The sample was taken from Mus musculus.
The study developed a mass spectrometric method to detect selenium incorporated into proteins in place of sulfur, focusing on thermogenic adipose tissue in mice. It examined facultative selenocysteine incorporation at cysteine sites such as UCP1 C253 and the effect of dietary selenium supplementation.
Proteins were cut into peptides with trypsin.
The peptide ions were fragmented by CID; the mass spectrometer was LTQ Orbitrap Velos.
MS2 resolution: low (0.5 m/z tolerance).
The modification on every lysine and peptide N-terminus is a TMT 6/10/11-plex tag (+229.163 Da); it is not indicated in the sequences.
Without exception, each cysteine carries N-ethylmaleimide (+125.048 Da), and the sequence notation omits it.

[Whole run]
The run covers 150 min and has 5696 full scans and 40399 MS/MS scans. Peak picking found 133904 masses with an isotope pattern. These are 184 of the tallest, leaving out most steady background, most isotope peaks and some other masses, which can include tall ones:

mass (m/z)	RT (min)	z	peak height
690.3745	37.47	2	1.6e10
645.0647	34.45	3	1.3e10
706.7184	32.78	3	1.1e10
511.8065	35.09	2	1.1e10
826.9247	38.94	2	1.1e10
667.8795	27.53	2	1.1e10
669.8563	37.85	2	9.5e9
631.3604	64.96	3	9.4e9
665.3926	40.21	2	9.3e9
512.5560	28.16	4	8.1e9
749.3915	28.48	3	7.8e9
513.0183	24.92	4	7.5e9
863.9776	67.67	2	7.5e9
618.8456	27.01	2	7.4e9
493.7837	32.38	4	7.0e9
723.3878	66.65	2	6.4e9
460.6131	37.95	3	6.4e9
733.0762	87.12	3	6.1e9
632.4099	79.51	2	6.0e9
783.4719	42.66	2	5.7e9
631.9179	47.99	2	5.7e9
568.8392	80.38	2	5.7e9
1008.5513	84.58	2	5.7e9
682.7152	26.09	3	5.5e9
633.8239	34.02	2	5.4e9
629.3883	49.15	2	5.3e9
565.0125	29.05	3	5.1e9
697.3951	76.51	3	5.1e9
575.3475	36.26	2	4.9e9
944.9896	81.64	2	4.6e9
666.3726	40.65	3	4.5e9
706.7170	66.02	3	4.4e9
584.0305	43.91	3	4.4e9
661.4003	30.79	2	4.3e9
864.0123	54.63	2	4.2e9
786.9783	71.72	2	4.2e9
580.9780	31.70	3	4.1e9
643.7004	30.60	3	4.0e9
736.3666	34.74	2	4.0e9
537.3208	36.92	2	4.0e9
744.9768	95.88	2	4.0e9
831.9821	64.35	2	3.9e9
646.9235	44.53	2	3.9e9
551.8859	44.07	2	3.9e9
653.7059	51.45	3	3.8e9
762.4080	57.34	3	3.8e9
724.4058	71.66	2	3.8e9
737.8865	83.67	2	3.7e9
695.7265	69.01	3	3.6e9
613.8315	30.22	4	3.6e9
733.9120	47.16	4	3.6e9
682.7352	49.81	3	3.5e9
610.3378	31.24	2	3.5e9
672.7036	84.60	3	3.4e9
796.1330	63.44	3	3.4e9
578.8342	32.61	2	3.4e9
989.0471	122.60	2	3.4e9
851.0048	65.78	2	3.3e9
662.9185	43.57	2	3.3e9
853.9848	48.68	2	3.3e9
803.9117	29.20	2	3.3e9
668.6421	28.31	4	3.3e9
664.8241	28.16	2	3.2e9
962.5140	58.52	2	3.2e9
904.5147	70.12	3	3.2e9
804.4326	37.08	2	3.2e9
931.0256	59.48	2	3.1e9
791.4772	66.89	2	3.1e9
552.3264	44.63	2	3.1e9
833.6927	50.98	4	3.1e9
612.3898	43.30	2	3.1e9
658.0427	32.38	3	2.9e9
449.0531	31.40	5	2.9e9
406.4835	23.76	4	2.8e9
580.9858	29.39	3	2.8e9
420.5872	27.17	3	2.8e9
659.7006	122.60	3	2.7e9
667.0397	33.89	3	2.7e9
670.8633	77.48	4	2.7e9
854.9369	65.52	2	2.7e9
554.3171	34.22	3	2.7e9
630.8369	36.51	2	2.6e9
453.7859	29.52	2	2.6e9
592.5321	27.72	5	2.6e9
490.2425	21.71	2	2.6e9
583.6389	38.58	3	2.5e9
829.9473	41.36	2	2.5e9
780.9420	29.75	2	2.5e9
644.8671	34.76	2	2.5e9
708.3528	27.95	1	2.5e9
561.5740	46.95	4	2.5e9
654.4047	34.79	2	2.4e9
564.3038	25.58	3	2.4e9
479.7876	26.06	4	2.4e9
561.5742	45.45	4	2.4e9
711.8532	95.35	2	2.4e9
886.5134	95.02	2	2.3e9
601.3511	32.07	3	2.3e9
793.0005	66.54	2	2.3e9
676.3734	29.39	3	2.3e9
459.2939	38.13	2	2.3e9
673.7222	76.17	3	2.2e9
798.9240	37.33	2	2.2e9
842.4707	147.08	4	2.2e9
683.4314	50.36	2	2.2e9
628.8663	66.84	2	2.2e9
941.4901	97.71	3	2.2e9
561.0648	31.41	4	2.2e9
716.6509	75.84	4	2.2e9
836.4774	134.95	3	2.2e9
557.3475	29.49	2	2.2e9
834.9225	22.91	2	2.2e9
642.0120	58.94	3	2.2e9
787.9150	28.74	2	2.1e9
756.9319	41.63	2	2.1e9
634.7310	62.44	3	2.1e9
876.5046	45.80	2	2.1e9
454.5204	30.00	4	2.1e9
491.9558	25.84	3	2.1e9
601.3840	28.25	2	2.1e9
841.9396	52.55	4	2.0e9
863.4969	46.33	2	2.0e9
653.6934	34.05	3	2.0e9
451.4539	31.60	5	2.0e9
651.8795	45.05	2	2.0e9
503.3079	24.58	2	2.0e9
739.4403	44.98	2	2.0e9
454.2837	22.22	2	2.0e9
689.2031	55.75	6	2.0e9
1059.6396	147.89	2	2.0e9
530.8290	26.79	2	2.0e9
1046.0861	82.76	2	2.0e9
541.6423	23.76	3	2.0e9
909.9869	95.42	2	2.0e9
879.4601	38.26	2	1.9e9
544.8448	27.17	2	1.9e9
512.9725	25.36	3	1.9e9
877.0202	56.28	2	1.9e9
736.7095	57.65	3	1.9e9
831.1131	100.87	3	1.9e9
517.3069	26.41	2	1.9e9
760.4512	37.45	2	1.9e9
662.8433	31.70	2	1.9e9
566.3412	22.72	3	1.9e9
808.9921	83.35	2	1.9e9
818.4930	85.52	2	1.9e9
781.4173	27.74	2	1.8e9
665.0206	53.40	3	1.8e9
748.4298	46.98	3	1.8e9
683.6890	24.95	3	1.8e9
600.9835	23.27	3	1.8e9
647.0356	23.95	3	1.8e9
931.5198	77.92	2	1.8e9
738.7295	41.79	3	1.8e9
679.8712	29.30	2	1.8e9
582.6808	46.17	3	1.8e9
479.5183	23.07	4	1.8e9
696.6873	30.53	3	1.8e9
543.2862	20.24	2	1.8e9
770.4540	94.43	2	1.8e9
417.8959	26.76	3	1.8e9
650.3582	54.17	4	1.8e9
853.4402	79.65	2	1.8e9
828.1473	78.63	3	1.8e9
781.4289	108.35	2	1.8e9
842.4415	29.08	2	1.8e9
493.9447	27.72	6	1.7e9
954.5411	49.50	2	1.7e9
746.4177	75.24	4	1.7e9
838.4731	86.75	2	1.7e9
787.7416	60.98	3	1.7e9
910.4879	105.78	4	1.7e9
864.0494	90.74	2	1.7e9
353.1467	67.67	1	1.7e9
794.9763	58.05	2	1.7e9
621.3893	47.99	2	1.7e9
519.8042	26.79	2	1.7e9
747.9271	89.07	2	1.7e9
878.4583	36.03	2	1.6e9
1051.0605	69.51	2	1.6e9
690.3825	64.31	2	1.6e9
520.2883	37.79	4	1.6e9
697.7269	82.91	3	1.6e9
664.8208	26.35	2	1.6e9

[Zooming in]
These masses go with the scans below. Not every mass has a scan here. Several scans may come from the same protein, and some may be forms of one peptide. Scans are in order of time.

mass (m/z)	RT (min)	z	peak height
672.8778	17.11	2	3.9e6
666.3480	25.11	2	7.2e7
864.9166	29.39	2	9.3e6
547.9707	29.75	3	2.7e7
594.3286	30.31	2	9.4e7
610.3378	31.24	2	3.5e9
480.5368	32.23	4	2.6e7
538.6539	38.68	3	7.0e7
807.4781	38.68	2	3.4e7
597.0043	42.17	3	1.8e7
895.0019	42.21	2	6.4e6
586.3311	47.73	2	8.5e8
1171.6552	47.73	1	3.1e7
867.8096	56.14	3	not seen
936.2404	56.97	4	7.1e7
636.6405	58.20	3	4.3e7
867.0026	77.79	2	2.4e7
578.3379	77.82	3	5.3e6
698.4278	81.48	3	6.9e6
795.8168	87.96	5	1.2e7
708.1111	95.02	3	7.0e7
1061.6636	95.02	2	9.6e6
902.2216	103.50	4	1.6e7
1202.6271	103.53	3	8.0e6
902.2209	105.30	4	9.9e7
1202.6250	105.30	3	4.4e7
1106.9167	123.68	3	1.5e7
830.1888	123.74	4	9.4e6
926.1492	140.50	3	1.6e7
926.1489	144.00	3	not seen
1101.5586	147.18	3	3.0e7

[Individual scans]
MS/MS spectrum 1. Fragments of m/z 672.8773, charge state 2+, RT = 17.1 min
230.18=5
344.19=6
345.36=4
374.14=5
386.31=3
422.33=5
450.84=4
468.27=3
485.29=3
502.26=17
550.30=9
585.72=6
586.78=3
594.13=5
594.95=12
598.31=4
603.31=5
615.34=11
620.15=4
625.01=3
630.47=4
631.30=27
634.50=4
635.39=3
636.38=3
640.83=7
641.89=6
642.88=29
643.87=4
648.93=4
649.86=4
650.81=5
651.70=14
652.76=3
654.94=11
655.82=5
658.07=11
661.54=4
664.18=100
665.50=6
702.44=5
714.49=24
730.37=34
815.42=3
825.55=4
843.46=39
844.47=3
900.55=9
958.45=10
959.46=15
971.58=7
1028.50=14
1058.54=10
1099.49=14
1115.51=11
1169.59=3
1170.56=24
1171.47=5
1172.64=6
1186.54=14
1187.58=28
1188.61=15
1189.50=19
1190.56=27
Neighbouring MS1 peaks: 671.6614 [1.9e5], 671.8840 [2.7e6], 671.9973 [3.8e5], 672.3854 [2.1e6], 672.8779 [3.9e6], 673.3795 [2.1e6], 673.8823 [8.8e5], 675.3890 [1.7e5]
Marked peaks: 615.34 -> y6, 714.49 -> y7, 843.46 -> y8, 971.58 -> y9, 1058.54 -> y10, 374.14 -> b2, 631.30 -> b4, 730.37 -> b5, 900.55 -> b7, 1028.50 -> b8, 1099.49 -> b9, 1170.56 -> b10, 598.31 -> y6-NH3, 603.31 -> a4, 702.44 -> a5, 815.42 -> a6, 502.26 -> y5 or b3, 664.18 -> prec-H2O++, 844.47 -> y8 iso1, 1171.47 -> b10 iso1
ID: GSQEVLGQAAR
Assignment confidence: secure, 99%
Lower-ranked matches: -
From: Man(5)GlcNAc(2)-PP-dolichol translocation protein RFT1 (Rft1, Q8C3B8)

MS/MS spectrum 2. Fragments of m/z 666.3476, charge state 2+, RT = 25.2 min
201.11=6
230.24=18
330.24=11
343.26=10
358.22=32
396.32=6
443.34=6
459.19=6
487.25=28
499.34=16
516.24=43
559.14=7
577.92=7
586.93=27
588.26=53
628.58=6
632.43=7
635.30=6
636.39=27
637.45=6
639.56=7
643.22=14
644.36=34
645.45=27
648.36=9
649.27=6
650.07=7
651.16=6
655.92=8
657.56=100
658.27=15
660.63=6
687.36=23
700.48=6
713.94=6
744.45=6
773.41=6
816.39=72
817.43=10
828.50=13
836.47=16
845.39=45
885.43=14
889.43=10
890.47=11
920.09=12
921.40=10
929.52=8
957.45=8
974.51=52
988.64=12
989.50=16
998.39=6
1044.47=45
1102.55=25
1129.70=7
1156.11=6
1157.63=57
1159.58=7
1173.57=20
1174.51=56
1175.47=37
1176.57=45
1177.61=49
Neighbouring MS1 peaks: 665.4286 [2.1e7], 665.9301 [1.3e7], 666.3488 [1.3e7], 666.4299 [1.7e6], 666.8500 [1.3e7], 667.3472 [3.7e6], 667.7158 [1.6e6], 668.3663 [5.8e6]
Marked peaks: 516.24 -> y3, 744.45 -> y5, 845.39 -> y6, 974.51 -> y7, 358.22 -> b1, 487.25 -> b2, 588.26 -> b3, 687.36 -> b4, 816.39 -> b5, 1044.47 -> b6, 1157.63 -> b7, 957.45 -> y7-NH3, 330.24 -> a1, 459.19 -> a2, 657.56 -> prec-H2O++, 658.27 -> prec-NH3++, 817.43 -> b5 iso1
ID: QETVECLR
Assignment confidence: secure, 99%
Lower-ranked matches: -
From: Calcium/calmodulin-dependent protein kinase type II subunit gamma (Camk2g, Q923T9)

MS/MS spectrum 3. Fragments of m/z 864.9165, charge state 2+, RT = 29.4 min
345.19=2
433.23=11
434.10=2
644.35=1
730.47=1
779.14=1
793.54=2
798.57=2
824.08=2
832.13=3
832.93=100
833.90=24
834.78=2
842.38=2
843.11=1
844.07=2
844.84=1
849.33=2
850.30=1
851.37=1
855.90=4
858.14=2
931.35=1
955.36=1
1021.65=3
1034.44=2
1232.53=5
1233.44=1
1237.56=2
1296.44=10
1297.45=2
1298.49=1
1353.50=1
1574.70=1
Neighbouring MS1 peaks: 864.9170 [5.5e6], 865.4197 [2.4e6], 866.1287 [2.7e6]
Marked peaks: 433.23 -> y2, 1021.65 -> y6, 345.19 -> b1, 1034.44 -> b6, 1296.44 -> b8, 1353.50 -> b9, 855.90 -> prec-H2O++, 434.10 -> y2 iso1, 1297.45 -> b8 iso1
ID: DM[+15.9949]SEYYFDGK
Assignment confidence: probable, 90%
Lower-ranked matches: -
From: All trans-polyprenyl-diphosphate synthase PDSS1 (Pdss1, Q33DR2)

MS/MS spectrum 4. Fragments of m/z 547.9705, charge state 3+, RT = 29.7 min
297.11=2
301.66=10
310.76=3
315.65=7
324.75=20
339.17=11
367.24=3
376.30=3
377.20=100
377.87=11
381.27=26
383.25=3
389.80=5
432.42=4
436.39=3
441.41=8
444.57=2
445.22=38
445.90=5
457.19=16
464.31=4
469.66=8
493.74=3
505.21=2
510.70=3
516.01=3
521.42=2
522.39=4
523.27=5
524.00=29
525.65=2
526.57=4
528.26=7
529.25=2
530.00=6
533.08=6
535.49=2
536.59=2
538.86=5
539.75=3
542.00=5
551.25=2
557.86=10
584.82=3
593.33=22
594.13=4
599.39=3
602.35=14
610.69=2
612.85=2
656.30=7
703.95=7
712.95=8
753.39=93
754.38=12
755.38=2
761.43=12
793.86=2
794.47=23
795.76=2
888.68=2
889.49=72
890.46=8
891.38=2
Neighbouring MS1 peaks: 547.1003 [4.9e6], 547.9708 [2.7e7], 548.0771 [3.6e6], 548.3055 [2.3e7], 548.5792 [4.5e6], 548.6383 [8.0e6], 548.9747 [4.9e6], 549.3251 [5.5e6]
Marked peaks: 457.19 -> y4, 528.26 -> y5, 599.39 -> y6, 656.30 -> y7, 753.39 -> y8, 377.20 -> y8++, 441.41 -> y9++, 464.31 -> b2, 551.25 -> b3, 324.75 -> b4++, 761.43 -> b5, 381.27 -> b5++, 889.49 -> b6, 445.22 -> b6++, 493.74 -> b7++, 557.86 -> b9++, 593.33 -> b10++, 523.27 -> a3, 529.25 -> y5 iso1, 754.38 -> y8 iso1, 890.46 -> b6 iso1
ID: SFSPLQPGAAPQGR
Assignment confidence: secure, 99%
Lower-ranked matches: -
From: Autophagy-related protein 9A (Atg9a, Q68FE2)

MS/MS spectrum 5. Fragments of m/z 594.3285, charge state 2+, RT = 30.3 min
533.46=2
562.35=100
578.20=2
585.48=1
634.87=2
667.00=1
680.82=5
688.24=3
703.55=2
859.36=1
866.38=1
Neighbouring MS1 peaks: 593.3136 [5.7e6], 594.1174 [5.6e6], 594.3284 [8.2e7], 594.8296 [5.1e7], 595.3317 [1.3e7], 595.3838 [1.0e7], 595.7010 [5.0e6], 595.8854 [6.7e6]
Marked peaks: no ion series assigned
ID: VFYNIM[+15.9949]R
Assignment confidence: probable, 90%
Lower-ranked matches: -
From: Epoxide hydrolase 1 (Ephx1, Q9D379)

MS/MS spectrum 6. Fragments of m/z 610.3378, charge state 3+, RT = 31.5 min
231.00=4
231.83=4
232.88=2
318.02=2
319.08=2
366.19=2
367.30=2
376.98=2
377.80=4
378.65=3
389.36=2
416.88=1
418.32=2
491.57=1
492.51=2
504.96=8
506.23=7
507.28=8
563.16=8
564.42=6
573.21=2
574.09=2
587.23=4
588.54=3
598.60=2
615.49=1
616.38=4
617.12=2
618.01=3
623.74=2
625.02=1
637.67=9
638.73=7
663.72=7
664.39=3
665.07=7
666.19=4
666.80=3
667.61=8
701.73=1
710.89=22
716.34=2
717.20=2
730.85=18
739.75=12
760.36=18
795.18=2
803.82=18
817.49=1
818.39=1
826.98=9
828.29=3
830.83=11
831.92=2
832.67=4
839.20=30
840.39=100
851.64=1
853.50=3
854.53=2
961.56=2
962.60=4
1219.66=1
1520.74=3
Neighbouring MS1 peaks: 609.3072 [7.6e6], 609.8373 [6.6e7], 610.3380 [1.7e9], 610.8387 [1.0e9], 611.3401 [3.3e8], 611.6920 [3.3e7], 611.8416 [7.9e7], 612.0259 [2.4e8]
Marked peaks: no ion series assigned
ID: none found

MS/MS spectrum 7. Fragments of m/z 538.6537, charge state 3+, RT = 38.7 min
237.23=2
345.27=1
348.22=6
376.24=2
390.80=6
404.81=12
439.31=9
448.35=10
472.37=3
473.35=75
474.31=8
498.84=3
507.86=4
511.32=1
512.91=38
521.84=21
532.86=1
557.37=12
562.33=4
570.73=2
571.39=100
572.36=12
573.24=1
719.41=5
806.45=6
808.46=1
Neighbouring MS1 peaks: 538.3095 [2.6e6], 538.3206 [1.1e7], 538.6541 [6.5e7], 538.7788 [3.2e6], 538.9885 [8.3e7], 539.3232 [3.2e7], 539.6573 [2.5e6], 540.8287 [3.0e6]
Marked peaks: 376.24 -> y1, 473.35 -> y2, 571.39 -> b10++, 562.33 -> b10-H2O++, 512.91 -> b9-H2O++ or y9-H2O++, 521.84 -> y9++ or b9++, 572.36 -> y3 or b3, 474.31 -> y2 iso1
ID: DARPASSAGVPK
Assignment confidence: probable, 90%
Lower-ranked matches: -
From: Tetratricopeptide repeat protein 9A (Ttc9, Q3V038)

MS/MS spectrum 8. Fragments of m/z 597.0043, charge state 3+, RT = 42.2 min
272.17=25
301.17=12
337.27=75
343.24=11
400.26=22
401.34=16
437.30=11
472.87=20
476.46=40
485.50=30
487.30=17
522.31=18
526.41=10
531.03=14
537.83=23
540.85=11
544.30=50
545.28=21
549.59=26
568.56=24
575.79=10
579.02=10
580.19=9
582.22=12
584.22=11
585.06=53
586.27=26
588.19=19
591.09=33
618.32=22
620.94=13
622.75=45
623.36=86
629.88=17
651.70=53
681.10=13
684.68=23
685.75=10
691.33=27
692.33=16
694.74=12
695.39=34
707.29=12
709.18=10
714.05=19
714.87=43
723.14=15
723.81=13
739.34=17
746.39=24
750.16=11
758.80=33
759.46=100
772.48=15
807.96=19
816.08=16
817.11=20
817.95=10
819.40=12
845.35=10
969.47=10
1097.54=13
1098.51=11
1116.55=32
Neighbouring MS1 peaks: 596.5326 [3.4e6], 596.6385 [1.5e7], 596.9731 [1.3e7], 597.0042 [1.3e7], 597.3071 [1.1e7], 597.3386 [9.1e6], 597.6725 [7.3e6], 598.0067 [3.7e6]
Marked peaks: 618.32 -> y5, 746.39 -> y6, 845.35 -> y7, 1116.55 -> y10, 651.70 -> y12++, 487.30 -> b2, 337.27 -> b4++, 437.30 -> b6++, 472.87 -> b7++, 522.31 -> b8++, 629.88 -> b10++, 723.14 -> b11++, 772.48 -> b12++, 807.96 -> b13++, 620.94 -> b10-H2O++, 714.05 -> b11-H2O++, 591.09 -> prec-H2O+++
ID: TRADLSAVQSWVAR
Assignment confidence: secure, 99%
Lower-ranked matches: -
From: Pentraxin-related protein PTX3 (Ptx3, P48759)

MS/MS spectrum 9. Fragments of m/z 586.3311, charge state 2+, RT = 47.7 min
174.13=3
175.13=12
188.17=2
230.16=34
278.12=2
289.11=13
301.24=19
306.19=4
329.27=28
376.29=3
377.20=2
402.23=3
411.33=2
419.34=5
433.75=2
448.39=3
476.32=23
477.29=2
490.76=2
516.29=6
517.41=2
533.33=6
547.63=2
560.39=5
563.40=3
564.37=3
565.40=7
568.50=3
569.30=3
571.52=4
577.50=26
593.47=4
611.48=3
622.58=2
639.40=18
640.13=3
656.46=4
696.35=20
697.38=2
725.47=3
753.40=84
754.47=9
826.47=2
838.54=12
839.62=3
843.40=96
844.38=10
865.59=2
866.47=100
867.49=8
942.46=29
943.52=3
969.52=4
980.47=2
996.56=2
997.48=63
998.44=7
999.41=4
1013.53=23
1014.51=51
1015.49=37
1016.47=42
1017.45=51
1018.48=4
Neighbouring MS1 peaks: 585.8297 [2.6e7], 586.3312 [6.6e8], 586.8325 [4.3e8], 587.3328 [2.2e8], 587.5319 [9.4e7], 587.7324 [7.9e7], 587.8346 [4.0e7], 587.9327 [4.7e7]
Marked peaks: 175.13 -> y1, 306.19 -> y2, 419.34 -> y3, 533.33 -> y4, 696.35 -> y5, 843.40 -> y6, 329.27 -> b1, 476.32 -> b2, 639.40 -> b3, 753.40 -> b4, 866.47 -> b5, 997.48 -> b6, 289.11 -> y2-NH3, 402.23 -> y3-NH3, 516.29 -> y4-NH3, 980.47 -> b6-NH3, 301.24 -> a1, 448.39 -> a2, 611.48 -> a3, 725.47 -> a4, 838.54 -> a5, 969.52 -> a6, 577.50 -> prec-H2O++, 477.29 -> b2 iso1, 517.41 -> y4-NH3 iso1, 697.38 -> y5 iso1, 754.47 -> b4 iso1, 844.38 -> y6 iso1, 867.49 -> b5 iso1, 998.44 -> b6 iso1
ID: VFYNIMR
Assignment confidence: secure, 99%
Lower-ranked matches: -
From: Epoxide hydrolase 1 (Ephx1, Q9D379)

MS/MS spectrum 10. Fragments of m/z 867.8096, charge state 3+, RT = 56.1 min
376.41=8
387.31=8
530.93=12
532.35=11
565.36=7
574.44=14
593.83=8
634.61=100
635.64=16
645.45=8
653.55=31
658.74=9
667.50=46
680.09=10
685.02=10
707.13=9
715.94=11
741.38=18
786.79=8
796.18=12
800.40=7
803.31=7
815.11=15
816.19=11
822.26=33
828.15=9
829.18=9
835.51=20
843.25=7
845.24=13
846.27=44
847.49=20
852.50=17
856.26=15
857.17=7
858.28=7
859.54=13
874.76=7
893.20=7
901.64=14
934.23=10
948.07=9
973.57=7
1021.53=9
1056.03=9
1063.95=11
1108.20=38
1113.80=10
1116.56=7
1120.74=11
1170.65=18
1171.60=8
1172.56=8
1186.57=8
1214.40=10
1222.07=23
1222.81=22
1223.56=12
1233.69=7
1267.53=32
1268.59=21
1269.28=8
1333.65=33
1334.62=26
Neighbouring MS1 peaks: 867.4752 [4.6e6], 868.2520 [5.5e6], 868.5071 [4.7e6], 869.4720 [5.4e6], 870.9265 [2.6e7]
Marked peaks: 376.41 -> y1, 532.35 -> y3, 645.45 -> y4, 1170.65 -> y8, 1267.53 -> y9, 634.61 -> y9++, 835.51 -> y12++, 530.93 -> b5++, 574.44 -> b6++, 1333.65 -> b7, 667.50 -> b7++, 715.94 -> b8++, 829.18 -> b10++, 1063.95 -> b14++, 1171.60 -> y8 iso1, 1268.59 -> y9 iso1, 1334.62 -> b7 iso1
ID: KQESESWPPEACLGVK selected as M+1
Assignment confidence: secure, 99%
Lower-ranked matches: -
From: Rab5 GDP/GTP exchange factor (Rabgef1, Q9JM13)

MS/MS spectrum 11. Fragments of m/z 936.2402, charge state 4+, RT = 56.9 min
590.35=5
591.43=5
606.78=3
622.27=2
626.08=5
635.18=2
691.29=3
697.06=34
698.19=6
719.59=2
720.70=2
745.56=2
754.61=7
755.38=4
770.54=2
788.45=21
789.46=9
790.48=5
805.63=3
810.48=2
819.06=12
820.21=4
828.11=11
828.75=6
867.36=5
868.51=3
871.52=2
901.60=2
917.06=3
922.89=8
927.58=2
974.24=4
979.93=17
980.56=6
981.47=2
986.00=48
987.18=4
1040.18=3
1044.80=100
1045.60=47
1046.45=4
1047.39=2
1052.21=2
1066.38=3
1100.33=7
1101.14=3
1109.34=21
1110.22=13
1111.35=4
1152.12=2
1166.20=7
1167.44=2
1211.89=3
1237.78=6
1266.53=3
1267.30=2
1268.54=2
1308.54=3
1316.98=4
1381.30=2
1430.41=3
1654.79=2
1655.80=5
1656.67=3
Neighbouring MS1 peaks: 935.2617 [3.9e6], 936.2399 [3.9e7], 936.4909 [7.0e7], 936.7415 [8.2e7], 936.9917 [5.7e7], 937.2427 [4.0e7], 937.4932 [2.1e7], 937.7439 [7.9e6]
Marked peaks: 1044.80 -> y19++, 697.06 -> y19+++, 1109.34 -> y20++, 1237.78 -> y23++, 986.00 -> y28+++, 590.35 -> b4, 788.45 -> b6, 1654.79 -> b15, 828.11 -> b15++, 922.89 -> y17-H2O++, 789.46 -> b6 iso1
ID: TASTPTPPQTGGSLEPQPNGESPQVAVIIRPDDR
Assignment confidence: uncertain, 60%
Lower-ranked matches: another sequence or form - uncertain, 40%
From: Eukaryotic translation initiation factor 4 gamma 1 (Eif4g1, Q6NZJ6), if the peptide is right

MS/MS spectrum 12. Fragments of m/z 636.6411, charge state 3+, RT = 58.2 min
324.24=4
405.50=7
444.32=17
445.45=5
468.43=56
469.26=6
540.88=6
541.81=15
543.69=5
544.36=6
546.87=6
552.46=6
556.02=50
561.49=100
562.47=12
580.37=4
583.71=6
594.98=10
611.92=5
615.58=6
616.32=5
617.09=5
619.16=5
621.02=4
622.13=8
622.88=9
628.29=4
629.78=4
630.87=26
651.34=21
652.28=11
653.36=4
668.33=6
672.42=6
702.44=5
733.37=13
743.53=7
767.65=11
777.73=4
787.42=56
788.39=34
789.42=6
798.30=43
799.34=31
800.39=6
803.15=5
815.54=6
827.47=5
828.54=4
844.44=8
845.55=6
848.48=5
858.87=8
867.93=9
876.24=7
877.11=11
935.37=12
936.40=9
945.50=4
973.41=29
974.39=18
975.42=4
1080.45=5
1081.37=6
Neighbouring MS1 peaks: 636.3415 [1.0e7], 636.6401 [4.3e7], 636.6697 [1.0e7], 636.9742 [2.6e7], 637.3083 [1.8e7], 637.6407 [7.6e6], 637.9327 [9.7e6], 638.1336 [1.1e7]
Marked peaks: 651.34 -> y4, 798.30 -> y5, 935.37 -> y6, 468.43 -> y6++, 561.49 -> y8++, 444.32 -> b2, 672.42 -> b4, 787.42 -> b5, 844.44 -> b6, 973.41 -> b7, 556.02 -> b8++, 743.53 -> b10++, 630.87 -> prec-H2O+++, 445.45 -> b2 iso1, 652.28 -> y4 iso1, 788.39 -> b5 iso1, 936.40 -> y6 iso1, 974.39 -> b7 iso1
ID: TIPMDGEHFCFTR
Assignment confidence: secure, 99%
Lower-ranked matches: -
From: Aldehyde dehydrogenase X, mitochondrial (Aldh1b1, Q9CZS1)

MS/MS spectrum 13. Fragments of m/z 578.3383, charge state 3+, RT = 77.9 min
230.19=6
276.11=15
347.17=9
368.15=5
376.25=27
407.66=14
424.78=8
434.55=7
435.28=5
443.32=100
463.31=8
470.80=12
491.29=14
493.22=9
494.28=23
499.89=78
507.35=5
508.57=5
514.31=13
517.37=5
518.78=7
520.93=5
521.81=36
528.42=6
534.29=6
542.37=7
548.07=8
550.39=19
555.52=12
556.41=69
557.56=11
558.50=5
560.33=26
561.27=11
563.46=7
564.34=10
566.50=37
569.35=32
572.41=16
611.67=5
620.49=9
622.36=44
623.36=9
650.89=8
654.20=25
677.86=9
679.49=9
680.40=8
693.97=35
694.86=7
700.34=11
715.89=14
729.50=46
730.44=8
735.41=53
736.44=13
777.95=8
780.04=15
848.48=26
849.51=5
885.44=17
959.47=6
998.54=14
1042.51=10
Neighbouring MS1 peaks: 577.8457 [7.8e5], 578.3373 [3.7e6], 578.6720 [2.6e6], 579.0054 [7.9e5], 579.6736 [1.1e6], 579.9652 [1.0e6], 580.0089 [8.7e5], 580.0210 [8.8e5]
Marked peaks: 276.11 -> y2, 347.17 -> y3, 494.28 -> y4, 622.36 -> y5, 735.41 -> y6, 368.15 -> y6++, 848.48 -> y7, 424.78 -> y7++, 517.37 -> y9++, 700.34 -> b4, 885.44 -> b6, 443.32 -> b6++, 998.54 -> b7, 499.89 -> b7++, 556.41 -> b8++, 620.49 -> b9++, 693.97 -> b10++, 729.50 -> b11++, 780.04 -> b12++, 679.49 -> y12-H2O++, 623.36 -> y5 iso1, 736.44 -> y6 iso1, 849.51 -> y7 iso1
ID: QTLQNALIQFATR
Assignment confidence: secure, 99%
Lower-ranked matches: -
From: Sorting nexin-13 (Snx13, Q6PHS6)

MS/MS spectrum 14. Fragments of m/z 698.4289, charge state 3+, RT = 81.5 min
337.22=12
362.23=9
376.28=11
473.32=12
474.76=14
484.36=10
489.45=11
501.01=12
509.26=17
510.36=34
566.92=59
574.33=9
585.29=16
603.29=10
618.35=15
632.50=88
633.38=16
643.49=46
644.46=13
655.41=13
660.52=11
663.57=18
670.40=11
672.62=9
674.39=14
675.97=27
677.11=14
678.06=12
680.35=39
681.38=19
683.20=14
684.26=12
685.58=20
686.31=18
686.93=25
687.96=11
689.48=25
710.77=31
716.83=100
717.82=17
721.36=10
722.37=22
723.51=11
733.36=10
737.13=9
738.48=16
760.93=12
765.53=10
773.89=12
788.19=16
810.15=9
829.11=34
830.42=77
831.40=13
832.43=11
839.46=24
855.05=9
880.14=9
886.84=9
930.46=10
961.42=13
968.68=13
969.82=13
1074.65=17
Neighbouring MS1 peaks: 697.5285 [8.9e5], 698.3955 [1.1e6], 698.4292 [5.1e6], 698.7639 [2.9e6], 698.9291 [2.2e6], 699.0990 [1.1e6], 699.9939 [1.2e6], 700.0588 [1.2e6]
Marked peaks: 376.28 -> y1, 489.45 -> y2, 618.35 -> y3, 733.36 -> y4, 830.42 -> y5, 961.42 -> y6, 1074.65 -> y7, 510.36 -> b5++, 566.92 -> b6++, 632.50 -> b7++, 738.48 -> b9++, 660.52 -> a2, 831.40 -> y5 iso1
ID: TKLFAIMPDELK
Assignment confidence: secure, 99%
Lower-ranked matches: -
From: Sorting nexin-13 (Snx13, Q6PHS6)

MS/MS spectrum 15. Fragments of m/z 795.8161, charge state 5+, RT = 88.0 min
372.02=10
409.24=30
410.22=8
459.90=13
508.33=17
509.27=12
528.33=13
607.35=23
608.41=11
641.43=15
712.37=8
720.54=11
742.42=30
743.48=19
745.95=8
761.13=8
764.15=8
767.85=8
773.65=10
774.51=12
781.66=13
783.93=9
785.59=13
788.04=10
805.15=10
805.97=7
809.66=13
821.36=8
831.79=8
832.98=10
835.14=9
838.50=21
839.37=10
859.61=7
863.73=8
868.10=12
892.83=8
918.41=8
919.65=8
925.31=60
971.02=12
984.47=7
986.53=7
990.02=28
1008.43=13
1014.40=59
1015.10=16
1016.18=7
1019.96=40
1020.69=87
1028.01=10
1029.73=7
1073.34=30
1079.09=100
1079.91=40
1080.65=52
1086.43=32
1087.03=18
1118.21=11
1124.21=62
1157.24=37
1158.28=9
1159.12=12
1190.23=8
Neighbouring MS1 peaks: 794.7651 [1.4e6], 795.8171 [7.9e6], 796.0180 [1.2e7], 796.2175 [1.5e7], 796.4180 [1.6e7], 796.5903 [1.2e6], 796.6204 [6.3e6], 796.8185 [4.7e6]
Marked peaks: 409.24 -> y3, 508.33 -> y4, 607.35 -> y5, 720.54 -> y6, 918.41 -> y8, 459.90 -> y8++, 528.33 -> b3, 641.43 -> b4, 742.42 -> b5, 1086.43 -> b18++, 1019.96 -> b26+++ or b17-H2O++, 410.22 -> y3 iso1, 608.41 -> y5 iso1
ID: GLQLTPGIGGMQQHFFDDEDRTVPSTPTLVVPHR
Assignment confidence: probable, 90%
Lower-ranked matches: -
From: Nucleoprotein TPR (Tpr, F6ZDS4)

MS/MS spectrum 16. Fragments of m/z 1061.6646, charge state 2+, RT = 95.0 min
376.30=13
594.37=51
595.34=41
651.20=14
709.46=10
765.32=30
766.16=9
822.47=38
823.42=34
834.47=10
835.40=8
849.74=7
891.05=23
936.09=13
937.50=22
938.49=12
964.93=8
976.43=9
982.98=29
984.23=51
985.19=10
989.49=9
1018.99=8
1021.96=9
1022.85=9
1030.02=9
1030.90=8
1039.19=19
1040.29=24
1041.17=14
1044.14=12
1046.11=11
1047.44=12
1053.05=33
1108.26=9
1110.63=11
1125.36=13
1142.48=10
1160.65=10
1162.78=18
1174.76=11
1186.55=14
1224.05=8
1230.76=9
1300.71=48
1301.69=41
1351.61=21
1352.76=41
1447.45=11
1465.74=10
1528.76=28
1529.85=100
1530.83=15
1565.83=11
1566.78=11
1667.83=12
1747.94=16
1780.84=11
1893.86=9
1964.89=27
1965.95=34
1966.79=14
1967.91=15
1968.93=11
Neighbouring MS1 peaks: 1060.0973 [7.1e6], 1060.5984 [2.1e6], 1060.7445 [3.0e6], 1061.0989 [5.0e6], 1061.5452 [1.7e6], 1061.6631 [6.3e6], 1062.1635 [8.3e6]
Marked peaks: 376.30 -> y1, 594.37 -> y3, 709.46 -> y4, 822.47 -> y5, 937.50 -> y6, 1351.61 -> y8, 1565.83 -> y10, 1300.71 -> b8, 1528.76 -> b10, 765.32 -> b10++, 1053.05 -> prec-H2O++, 938.49 -> y6 iso1, 1301.69 -> b8 iso1, 1566.78 -> y10 iso1
ID: LLTTIGKDLDFAK
Assignment confidence: secure, 99%
Lower-ranked matches: -
From: Eukaryotic translation initiation factor 4 gamma 1 (Eif4g1, Q6NZJ6)

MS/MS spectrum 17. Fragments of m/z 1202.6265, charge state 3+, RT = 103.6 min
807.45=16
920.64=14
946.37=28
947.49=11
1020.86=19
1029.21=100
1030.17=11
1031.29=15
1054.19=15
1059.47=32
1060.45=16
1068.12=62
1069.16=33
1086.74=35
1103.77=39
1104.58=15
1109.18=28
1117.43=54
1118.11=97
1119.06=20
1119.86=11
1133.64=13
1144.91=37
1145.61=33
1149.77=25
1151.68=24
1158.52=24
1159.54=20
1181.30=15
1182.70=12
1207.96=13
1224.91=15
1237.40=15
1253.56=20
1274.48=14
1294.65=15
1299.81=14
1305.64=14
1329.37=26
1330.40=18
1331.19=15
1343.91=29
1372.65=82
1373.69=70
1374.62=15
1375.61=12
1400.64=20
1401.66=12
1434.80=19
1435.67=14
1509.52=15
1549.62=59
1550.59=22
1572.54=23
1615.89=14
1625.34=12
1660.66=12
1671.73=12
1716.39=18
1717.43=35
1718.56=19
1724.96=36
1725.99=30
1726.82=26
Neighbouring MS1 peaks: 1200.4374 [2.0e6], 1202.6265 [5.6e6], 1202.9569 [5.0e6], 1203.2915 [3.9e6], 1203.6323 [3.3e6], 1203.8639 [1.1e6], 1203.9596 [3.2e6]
Marked peaks: 807.45 -> y5, 1133.64 -> y8, 1372.65 -> y11, 1029.21 -> y14++, 1086.74 -> y15++, 1224.91 -> y17++, 1274.48 -> y18++, 1509.52 -> y21++, 946.37 -> b6, 1059.47 -> b7, 1158.52 -> b8, 1305.64 -> b9, 1549.62 -> b11, 1068.12 -> b13++, 1117.43 -> b14++, 1237.40 -> b17++, 1343.91 -> b19++, 1400.64 -> b20++, 1572.54 -> b23++, 1615.89 -> b24++, 1434.80 -> b21-H2O++ or b10, 947.49 -> b6 iso1, 1060.45 -> b7 iso1, 1159.54 -> b8 iso1, 1373.69 -> y11 iso1, 1550.59 -> b11 iso1
ID: GSNTCELVFEDCKVPAANVLSQESK
Assignment confidence: secure, 99%
Lower-ranked matches: -
From: Isovaleryl-CoA dehydrogenase, mitochondrial (Ivd, Q9JHI5)

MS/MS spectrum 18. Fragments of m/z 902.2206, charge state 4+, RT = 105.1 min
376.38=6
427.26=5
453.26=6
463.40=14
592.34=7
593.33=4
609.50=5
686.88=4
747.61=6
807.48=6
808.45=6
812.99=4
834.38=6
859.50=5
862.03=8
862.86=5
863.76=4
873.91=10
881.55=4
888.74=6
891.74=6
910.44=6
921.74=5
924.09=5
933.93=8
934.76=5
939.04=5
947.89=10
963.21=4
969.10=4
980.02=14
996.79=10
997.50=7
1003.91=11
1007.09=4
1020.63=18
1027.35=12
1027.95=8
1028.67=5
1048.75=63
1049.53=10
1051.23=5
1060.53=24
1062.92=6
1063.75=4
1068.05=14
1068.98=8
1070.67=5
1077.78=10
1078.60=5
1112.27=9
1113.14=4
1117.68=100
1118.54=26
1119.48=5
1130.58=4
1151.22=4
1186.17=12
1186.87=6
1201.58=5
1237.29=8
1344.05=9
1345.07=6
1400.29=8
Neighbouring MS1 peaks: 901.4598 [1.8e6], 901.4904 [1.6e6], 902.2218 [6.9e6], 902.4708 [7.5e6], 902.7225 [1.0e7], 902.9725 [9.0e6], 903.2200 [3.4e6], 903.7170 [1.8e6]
Same neutral mass as scan 17, at another charge, but 2 min later. The peaks in common include that scan's b13++, b14++, b17++, b19++, b20++ and y5.
Marked peaks: 376.38 -> y1, 463.40 -> y2, 592.34 -> y3, 807.48 -> y5, 1151.22 -> y16++, 1068.05 -> b13++, 1117.68 -> b14++, 1201.58 -> b16++, 1237.29 -> b17++, 1344.05 -> b19++, 1400.29 -> b20++, 1048.75 -> b23+++, 1077.78 -> y15-H2O++
ID: GSNTCELVFEDCKVPAANVLSQESK
Assignment confidence: secure, 99%
Lower-ranked matches: -
From: Isovaleryl-CoA dehydrogenase, mitochondrial (Ivd, Q9JHI5)

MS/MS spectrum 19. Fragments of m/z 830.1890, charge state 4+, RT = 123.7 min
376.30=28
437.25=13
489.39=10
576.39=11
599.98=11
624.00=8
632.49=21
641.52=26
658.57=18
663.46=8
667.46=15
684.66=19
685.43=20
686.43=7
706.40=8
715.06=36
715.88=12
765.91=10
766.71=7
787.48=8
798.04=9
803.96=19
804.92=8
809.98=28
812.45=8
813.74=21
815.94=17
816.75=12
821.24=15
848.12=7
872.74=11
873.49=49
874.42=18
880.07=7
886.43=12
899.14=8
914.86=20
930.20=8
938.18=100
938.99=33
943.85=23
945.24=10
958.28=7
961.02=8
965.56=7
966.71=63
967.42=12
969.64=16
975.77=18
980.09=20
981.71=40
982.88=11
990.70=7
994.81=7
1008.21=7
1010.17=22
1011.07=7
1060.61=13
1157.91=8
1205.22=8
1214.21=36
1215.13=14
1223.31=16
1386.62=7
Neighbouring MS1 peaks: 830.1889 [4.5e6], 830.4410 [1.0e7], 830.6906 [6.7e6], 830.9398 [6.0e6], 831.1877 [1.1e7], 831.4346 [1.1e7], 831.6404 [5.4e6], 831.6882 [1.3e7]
Marked peaks: 376.30 -> y1, 489.39 -> y2, 576.39 -> y3, 663.46 -> y4, 873.49 -> y6, 437.25 -> y6++, 803.96 -> y13++, 966.71 -> y16++, 1010.17 -> y17++, 1060.61 -> y18++, 599.98 -> b8++, 1386.62 -> b10, 980.09 -> b15++, 1223.31 -> b20++, 969.64 -> y7-NH3, 848.12 -> b13-H2O++, 1214.21 -> b20-H2O++, 874.42 -> y6 iso1
ID: FVVEDYDTTSPNDFVGQSTLPLSSLK
Assignment confidence: probable, 90%
Lower-ranked matches: -
From: 1-phosphatidylinositol 4,5-bisphosphate phosphodiesterase delta-3 (Plcd3, Q8K2J0)

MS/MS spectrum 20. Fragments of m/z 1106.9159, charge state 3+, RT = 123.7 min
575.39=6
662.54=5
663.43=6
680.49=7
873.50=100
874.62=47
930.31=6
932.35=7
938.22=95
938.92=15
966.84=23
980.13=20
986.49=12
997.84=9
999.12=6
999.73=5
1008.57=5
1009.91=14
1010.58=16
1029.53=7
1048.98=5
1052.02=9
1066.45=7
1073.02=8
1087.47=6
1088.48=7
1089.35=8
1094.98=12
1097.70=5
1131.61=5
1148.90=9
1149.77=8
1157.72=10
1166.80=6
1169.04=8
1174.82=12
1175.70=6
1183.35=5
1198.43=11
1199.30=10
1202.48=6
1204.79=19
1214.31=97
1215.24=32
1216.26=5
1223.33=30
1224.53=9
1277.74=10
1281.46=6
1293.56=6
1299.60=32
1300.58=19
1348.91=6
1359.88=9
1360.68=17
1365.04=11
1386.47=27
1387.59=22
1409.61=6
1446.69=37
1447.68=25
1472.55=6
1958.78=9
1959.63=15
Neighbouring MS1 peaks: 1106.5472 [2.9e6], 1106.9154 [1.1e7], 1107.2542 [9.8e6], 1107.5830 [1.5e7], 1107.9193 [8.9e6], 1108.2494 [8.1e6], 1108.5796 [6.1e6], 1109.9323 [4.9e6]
Marked peaks: 663.43 -> y4, 873.50 -> y6, 986.49 -> y7, 1087.47 -> y8, 1174.82 -> y9, 1359.88 -> y11, 680.49 -> y11++, 966.84 -> y16++, 1009.91 -> y17++, 1169.04 -> y20++, 575.39 -> b3, 1198.43 -> b8, 1299.60 -> b9, 1386.47 -> b10, 930.31 -> b14++, 1958.78 -> b15, 980.13 -> b15++, 1008.57 -> b16++, 1223.33 -> b20++, 1281.46 -> b9-H2O, 1214.31 -> b20-H2O++, 1052.02 -> y18-NH3++ or y18-H2O++, 1157.72 -> b19-H2O++ or y9-NH3, 874.62 -> y6 iso1, 1175.70 -> y9 iso1, 1199.30 -> b8 iso1, 1300.58 -> b9 iso1, 1387.59 -> b10 iso1
ID: FVVEDYDTTSPNDFVGQSTLPLSSLK selected as M+1
Assignment confidence: favoured, 75%
Lower-ranked matches: FVVEDYDTTSPNDFVGQ[+0.9840]STLPLSSLK - outside chance, 10%; another sequence or form - outside chance, 15%
A deamidated peptide is hard to tell from a heavier isotope of the unmodified one.
From: 1-phosphatidylinositol 4,5-bisphosphate phosphodiesterase delta-3 (Plcd3, Q8K2J0)

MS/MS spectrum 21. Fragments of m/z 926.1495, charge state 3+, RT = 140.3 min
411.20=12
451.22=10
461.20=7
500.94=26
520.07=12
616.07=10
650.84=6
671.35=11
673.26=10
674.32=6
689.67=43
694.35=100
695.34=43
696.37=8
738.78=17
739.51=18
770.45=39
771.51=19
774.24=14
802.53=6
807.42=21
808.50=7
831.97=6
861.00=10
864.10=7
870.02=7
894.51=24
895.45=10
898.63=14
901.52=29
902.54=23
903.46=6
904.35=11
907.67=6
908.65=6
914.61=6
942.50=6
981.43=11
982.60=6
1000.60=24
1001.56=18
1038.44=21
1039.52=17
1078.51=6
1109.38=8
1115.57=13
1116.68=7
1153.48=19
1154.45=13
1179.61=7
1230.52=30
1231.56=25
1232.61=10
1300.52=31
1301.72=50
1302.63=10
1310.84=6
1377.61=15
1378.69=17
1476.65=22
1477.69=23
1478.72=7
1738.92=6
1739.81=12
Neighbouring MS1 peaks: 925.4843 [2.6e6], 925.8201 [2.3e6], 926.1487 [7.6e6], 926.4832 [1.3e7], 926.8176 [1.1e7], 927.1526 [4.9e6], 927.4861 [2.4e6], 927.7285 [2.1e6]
Marked peaks: 411.20 -> y3, 694.35 -> y6, 807.42 -> y7, 894.51 -> y8, 981.43 -> y9, 1038.44 -> y10, 1153.48 -> y11, 1300.52 -> y12, 650.84 -> y12++, 774.24 -> y14++, 671.35 -> b4, 770.45 -> b5, 901.52 -> b6, 451.22 -> b6++, 1000.60 -> b7, 500.94 -> b7++, 1115.57 -> b8, 1230.52 -> b9, 1377.61 -> b10, 1476.65 -> b11, 738.78 -> b11++, 1738.92 -> b13, 870.02 -> b13++, 898.63 -> b14++, 1301.72 -> b22++, 861.00 -> b13-H2O++, 695.34 -> y6 iso1, 771.51 -> b5 iso1, 808.50 -> y7 iso1, 895.45 -> y8 iso1, 1001.56 -> b7 iso1, 1039.52 -> y10 iso1, 1116.68 -> b8 iso1, 1154.45 -> y11 iso1, 1231.56 -> b9 iso1, 1477.69 -> b11 iso1
ID: LTLNVMVDDFVFDGSSLPADVHR
Assignment confidence: secure, 99%
Lower-ranked matches: -
From: Lipid scramblase CLPTM1L (Clptm1l, Q8BXA5)

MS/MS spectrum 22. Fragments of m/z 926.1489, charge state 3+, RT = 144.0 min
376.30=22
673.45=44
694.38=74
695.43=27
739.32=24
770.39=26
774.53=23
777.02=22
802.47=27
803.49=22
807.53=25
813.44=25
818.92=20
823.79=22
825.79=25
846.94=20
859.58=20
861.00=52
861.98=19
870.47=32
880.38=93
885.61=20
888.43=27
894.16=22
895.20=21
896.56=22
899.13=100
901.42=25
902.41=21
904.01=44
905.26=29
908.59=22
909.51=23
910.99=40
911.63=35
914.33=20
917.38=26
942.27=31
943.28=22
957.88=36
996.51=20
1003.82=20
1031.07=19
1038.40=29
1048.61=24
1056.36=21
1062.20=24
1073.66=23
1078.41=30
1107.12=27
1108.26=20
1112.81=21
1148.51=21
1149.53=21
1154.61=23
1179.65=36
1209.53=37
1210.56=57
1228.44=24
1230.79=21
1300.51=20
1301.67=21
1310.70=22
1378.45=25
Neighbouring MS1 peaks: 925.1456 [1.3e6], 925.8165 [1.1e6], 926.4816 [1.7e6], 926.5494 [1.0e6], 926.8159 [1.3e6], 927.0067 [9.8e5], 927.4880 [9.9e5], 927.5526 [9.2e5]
The same precursor as scan 21, but 4 min later. The peaks in common include scan 21's b5, b6, b22++, y6, y7, y10 and y12.
Marked peaks: 694.38 -> y6, 807.53 -> y7, 1038.40 -> y10, 1300.51 -> y12, 1003.82 -> y18++, 770.39 -> b5, 901.42 -> b6, 942.27 -> b15++, 1301.67 -> b22++, 861.00 -> b13-H2O++, 695.43 -> y6 iso1
ID: LTLNVMVDDFVFDGSSLPADVHR
Assignment confidence: probable, 90%
Lower-ranked matches: -
From: Lipid scramblase CLPTM1L (Clptm1l, Q8BXA5)

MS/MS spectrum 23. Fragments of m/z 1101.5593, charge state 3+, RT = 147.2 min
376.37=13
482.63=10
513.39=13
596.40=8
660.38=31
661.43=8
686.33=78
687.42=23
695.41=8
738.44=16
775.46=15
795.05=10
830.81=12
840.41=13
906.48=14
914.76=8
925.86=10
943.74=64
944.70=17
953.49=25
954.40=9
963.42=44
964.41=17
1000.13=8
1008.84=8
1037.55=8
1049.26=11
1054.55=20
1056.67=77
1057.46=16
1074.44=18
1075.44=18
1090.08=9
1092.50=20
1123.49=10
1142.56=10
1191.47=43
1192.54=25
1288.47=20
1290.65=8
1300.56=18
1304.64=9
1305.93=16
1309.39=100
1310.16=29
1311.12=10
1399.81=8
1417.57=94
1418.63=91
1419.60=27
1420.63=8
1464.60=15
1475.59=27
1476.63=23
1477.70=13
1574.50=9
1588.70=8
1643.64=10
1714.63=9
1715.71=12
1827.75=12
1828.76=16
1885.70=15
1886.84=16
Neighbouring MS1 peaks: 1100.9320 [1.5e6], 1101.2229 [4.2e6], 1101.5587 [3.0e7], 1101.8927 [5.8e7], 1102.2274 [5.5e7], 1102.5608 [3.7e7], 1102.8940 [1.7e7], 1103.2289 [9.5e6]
Marked peaks: 376.37 -> y1, 513.39 -> y2, 660.38 -> y3, 775.46 -> y4, 906.48 -> y5, 963.42 -> y6, 1092.50 -> y7, 1191.47 -> y8, 596.40 -> y8++, 1304.64 -> y9, 1475.59 -> y11, 738.44 -> y11++, 1588.70 -> y12, 795.05 -> y12++, 830.81 -> y13++, 943.74 -> y15++, 1309.39 -> y22++, 686.33 -> b3, 840.41 -> b5, 953.49 -> b6, 1054.55 -> b7, 1288.47 -> b9, 1417.57 -> b10, 1643.64 -> b12, 1714.63 -> b13, 1827.75 -> b14, 914.76 -> b14++, 1000.13 -> b16++, 1056.67 -> b17++, 1464.60 -> b24++, 1074.44 -> y7-H2O, 1123.49 -> b8-H2O, 1399.81 -> b10-H2O, 661.43 -> y3 iso1, 687.42 -> b3 iso1, 954.40 -> b6 iso1, 964.41 -> y6 iso1, 1192.54 -> y8 iso1, 1476.63 -> y11 iso1, 1715.71 -> b13 iso1, 1828.76 -> b14 iso1
ID: ICDPGLTSFEPEALGNLVEGMDFHK
Assignment confidence: secure, 99%
Lower-ranked matches: -
From: Calcium/calmodulin-dependent protein kinase type II subunit gamma (Camk2g, Q923T9)

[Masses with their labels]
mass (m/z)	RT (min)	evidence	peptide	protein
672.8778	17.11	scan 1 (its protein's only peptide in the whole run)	GSQEVLGQAAR	Rft1 (rests on one peptide)
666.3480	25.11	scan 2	QETVECLR	Camk2g
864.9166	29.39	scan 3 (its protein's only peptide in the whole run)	DM[+15.9949]SEYYFDGK	Pdss1 (rests on one peptide)
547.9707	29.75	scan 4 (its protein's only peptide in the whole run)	SFSPLQPGAAPQGR	Atg9a (rests on one peptide)
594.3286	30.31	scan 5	VFYNIM[+15.9949]R	Ephx1
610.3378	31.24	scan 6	unknown	-
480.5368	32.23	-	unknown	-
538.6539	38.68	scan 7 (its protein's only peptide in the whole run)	DARPASSAGVPK	Ttc9 (rests on one peptide)
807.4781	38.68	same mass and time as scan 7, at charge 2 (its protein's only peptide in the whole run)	DARPASSAGVPK	Ttc9 (rests on one peptide)
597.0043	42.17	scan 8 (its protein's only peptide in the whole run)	TRADLSAVQSWVAR	Ptx3 (rests on one peptide)
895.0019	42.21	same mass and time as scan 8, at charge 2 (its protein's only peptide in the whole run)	TRADLSAVQSWVAR	Ptx3 (rests on one peptide)
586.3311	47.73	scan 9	VFYNIMR	Ephx1
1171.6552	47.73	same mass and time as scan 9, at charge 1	VFYNIMR	Ephx1
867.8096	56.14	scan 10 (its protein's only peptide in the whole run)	KQESESWPPEACLGVK selected as M+1	Rabgef1 (rests on one peptide)
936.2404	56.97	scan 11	TASTPTPPQTGGSLEPQPNGESPQVAVIIRPDDR (uncertain)	Eif4g1, if the peptide is right
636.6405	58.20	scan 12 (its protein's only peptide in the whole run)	TIPMDGEHFCFTR	Aldh1b1 (rests on one peptide)
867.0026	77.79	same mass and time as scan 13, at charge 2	QTLQNALIQFATR	Snx13
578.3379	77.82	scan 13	QTLQNALIQFATR	Snx13
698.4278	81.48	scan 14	TKLFAIMPDELK	Snx13
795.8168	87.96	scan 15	GLQLTPGIGGMQQHFFDDEDRTVPSTPTLVVPHR	Tpr
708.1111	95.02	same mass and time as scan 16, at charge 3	LLTTIGKDLDFAK	Eif4g1
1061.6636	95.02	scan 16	LLTTIGKDLDFAK	Eif4g1
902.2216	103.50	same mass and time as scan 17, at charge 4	GSNTCELVFEDCKVPAANVLSQESK	Ivd
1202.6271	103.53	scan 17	GSNTCELVFEDCKVPAANVLSQESK	Ivd
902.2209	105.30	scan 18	GSNTCELVFEDCKVPAANVLSQESK	Ivd
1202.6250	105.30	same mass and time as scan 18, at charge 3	GSNTCELVFEDCKVPAANVLSQESK	Ivd
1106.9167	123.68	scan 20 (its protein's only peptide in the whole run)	FVVEDYDTTSPNDFVGQSTLPLSSLK selected as M+1 (uncertain)	Plcd3 (rests on one peptide)
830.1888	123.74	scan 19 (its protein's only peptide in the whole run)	FVVEDYDTTSPNDFVGQSTLPLSSLK	Plcd3 (rests on one peptide)
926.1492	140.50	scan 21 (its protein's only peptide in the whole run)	LTLNVMVDDFVFDGSSLPADVHR	Clptm1l (rests on one peptide)
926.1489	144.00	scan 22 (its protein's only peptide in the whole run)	LTLNVMVDDFVFDGSSLPADVHR	Clptm1l (rests on one peptide)
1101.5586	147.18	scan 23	ICDPGLTSFEPEALGNLVEGMDFHK	Camk2g

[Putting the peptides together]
- Scans 2 and 23: 2 peptides of Calcium/calmodulin-dependent protein kinase type II subunit gamma (Camk2g, Q923T9). These scans cover residues 285-292 and 423-447 of its 529 residues.
- Scans 13 and 14: 2 peptides of Sorting nexin-13 (Snx13, Q6PHS6). These scans cover residues 135-147 and 868-879 of its 957 residues.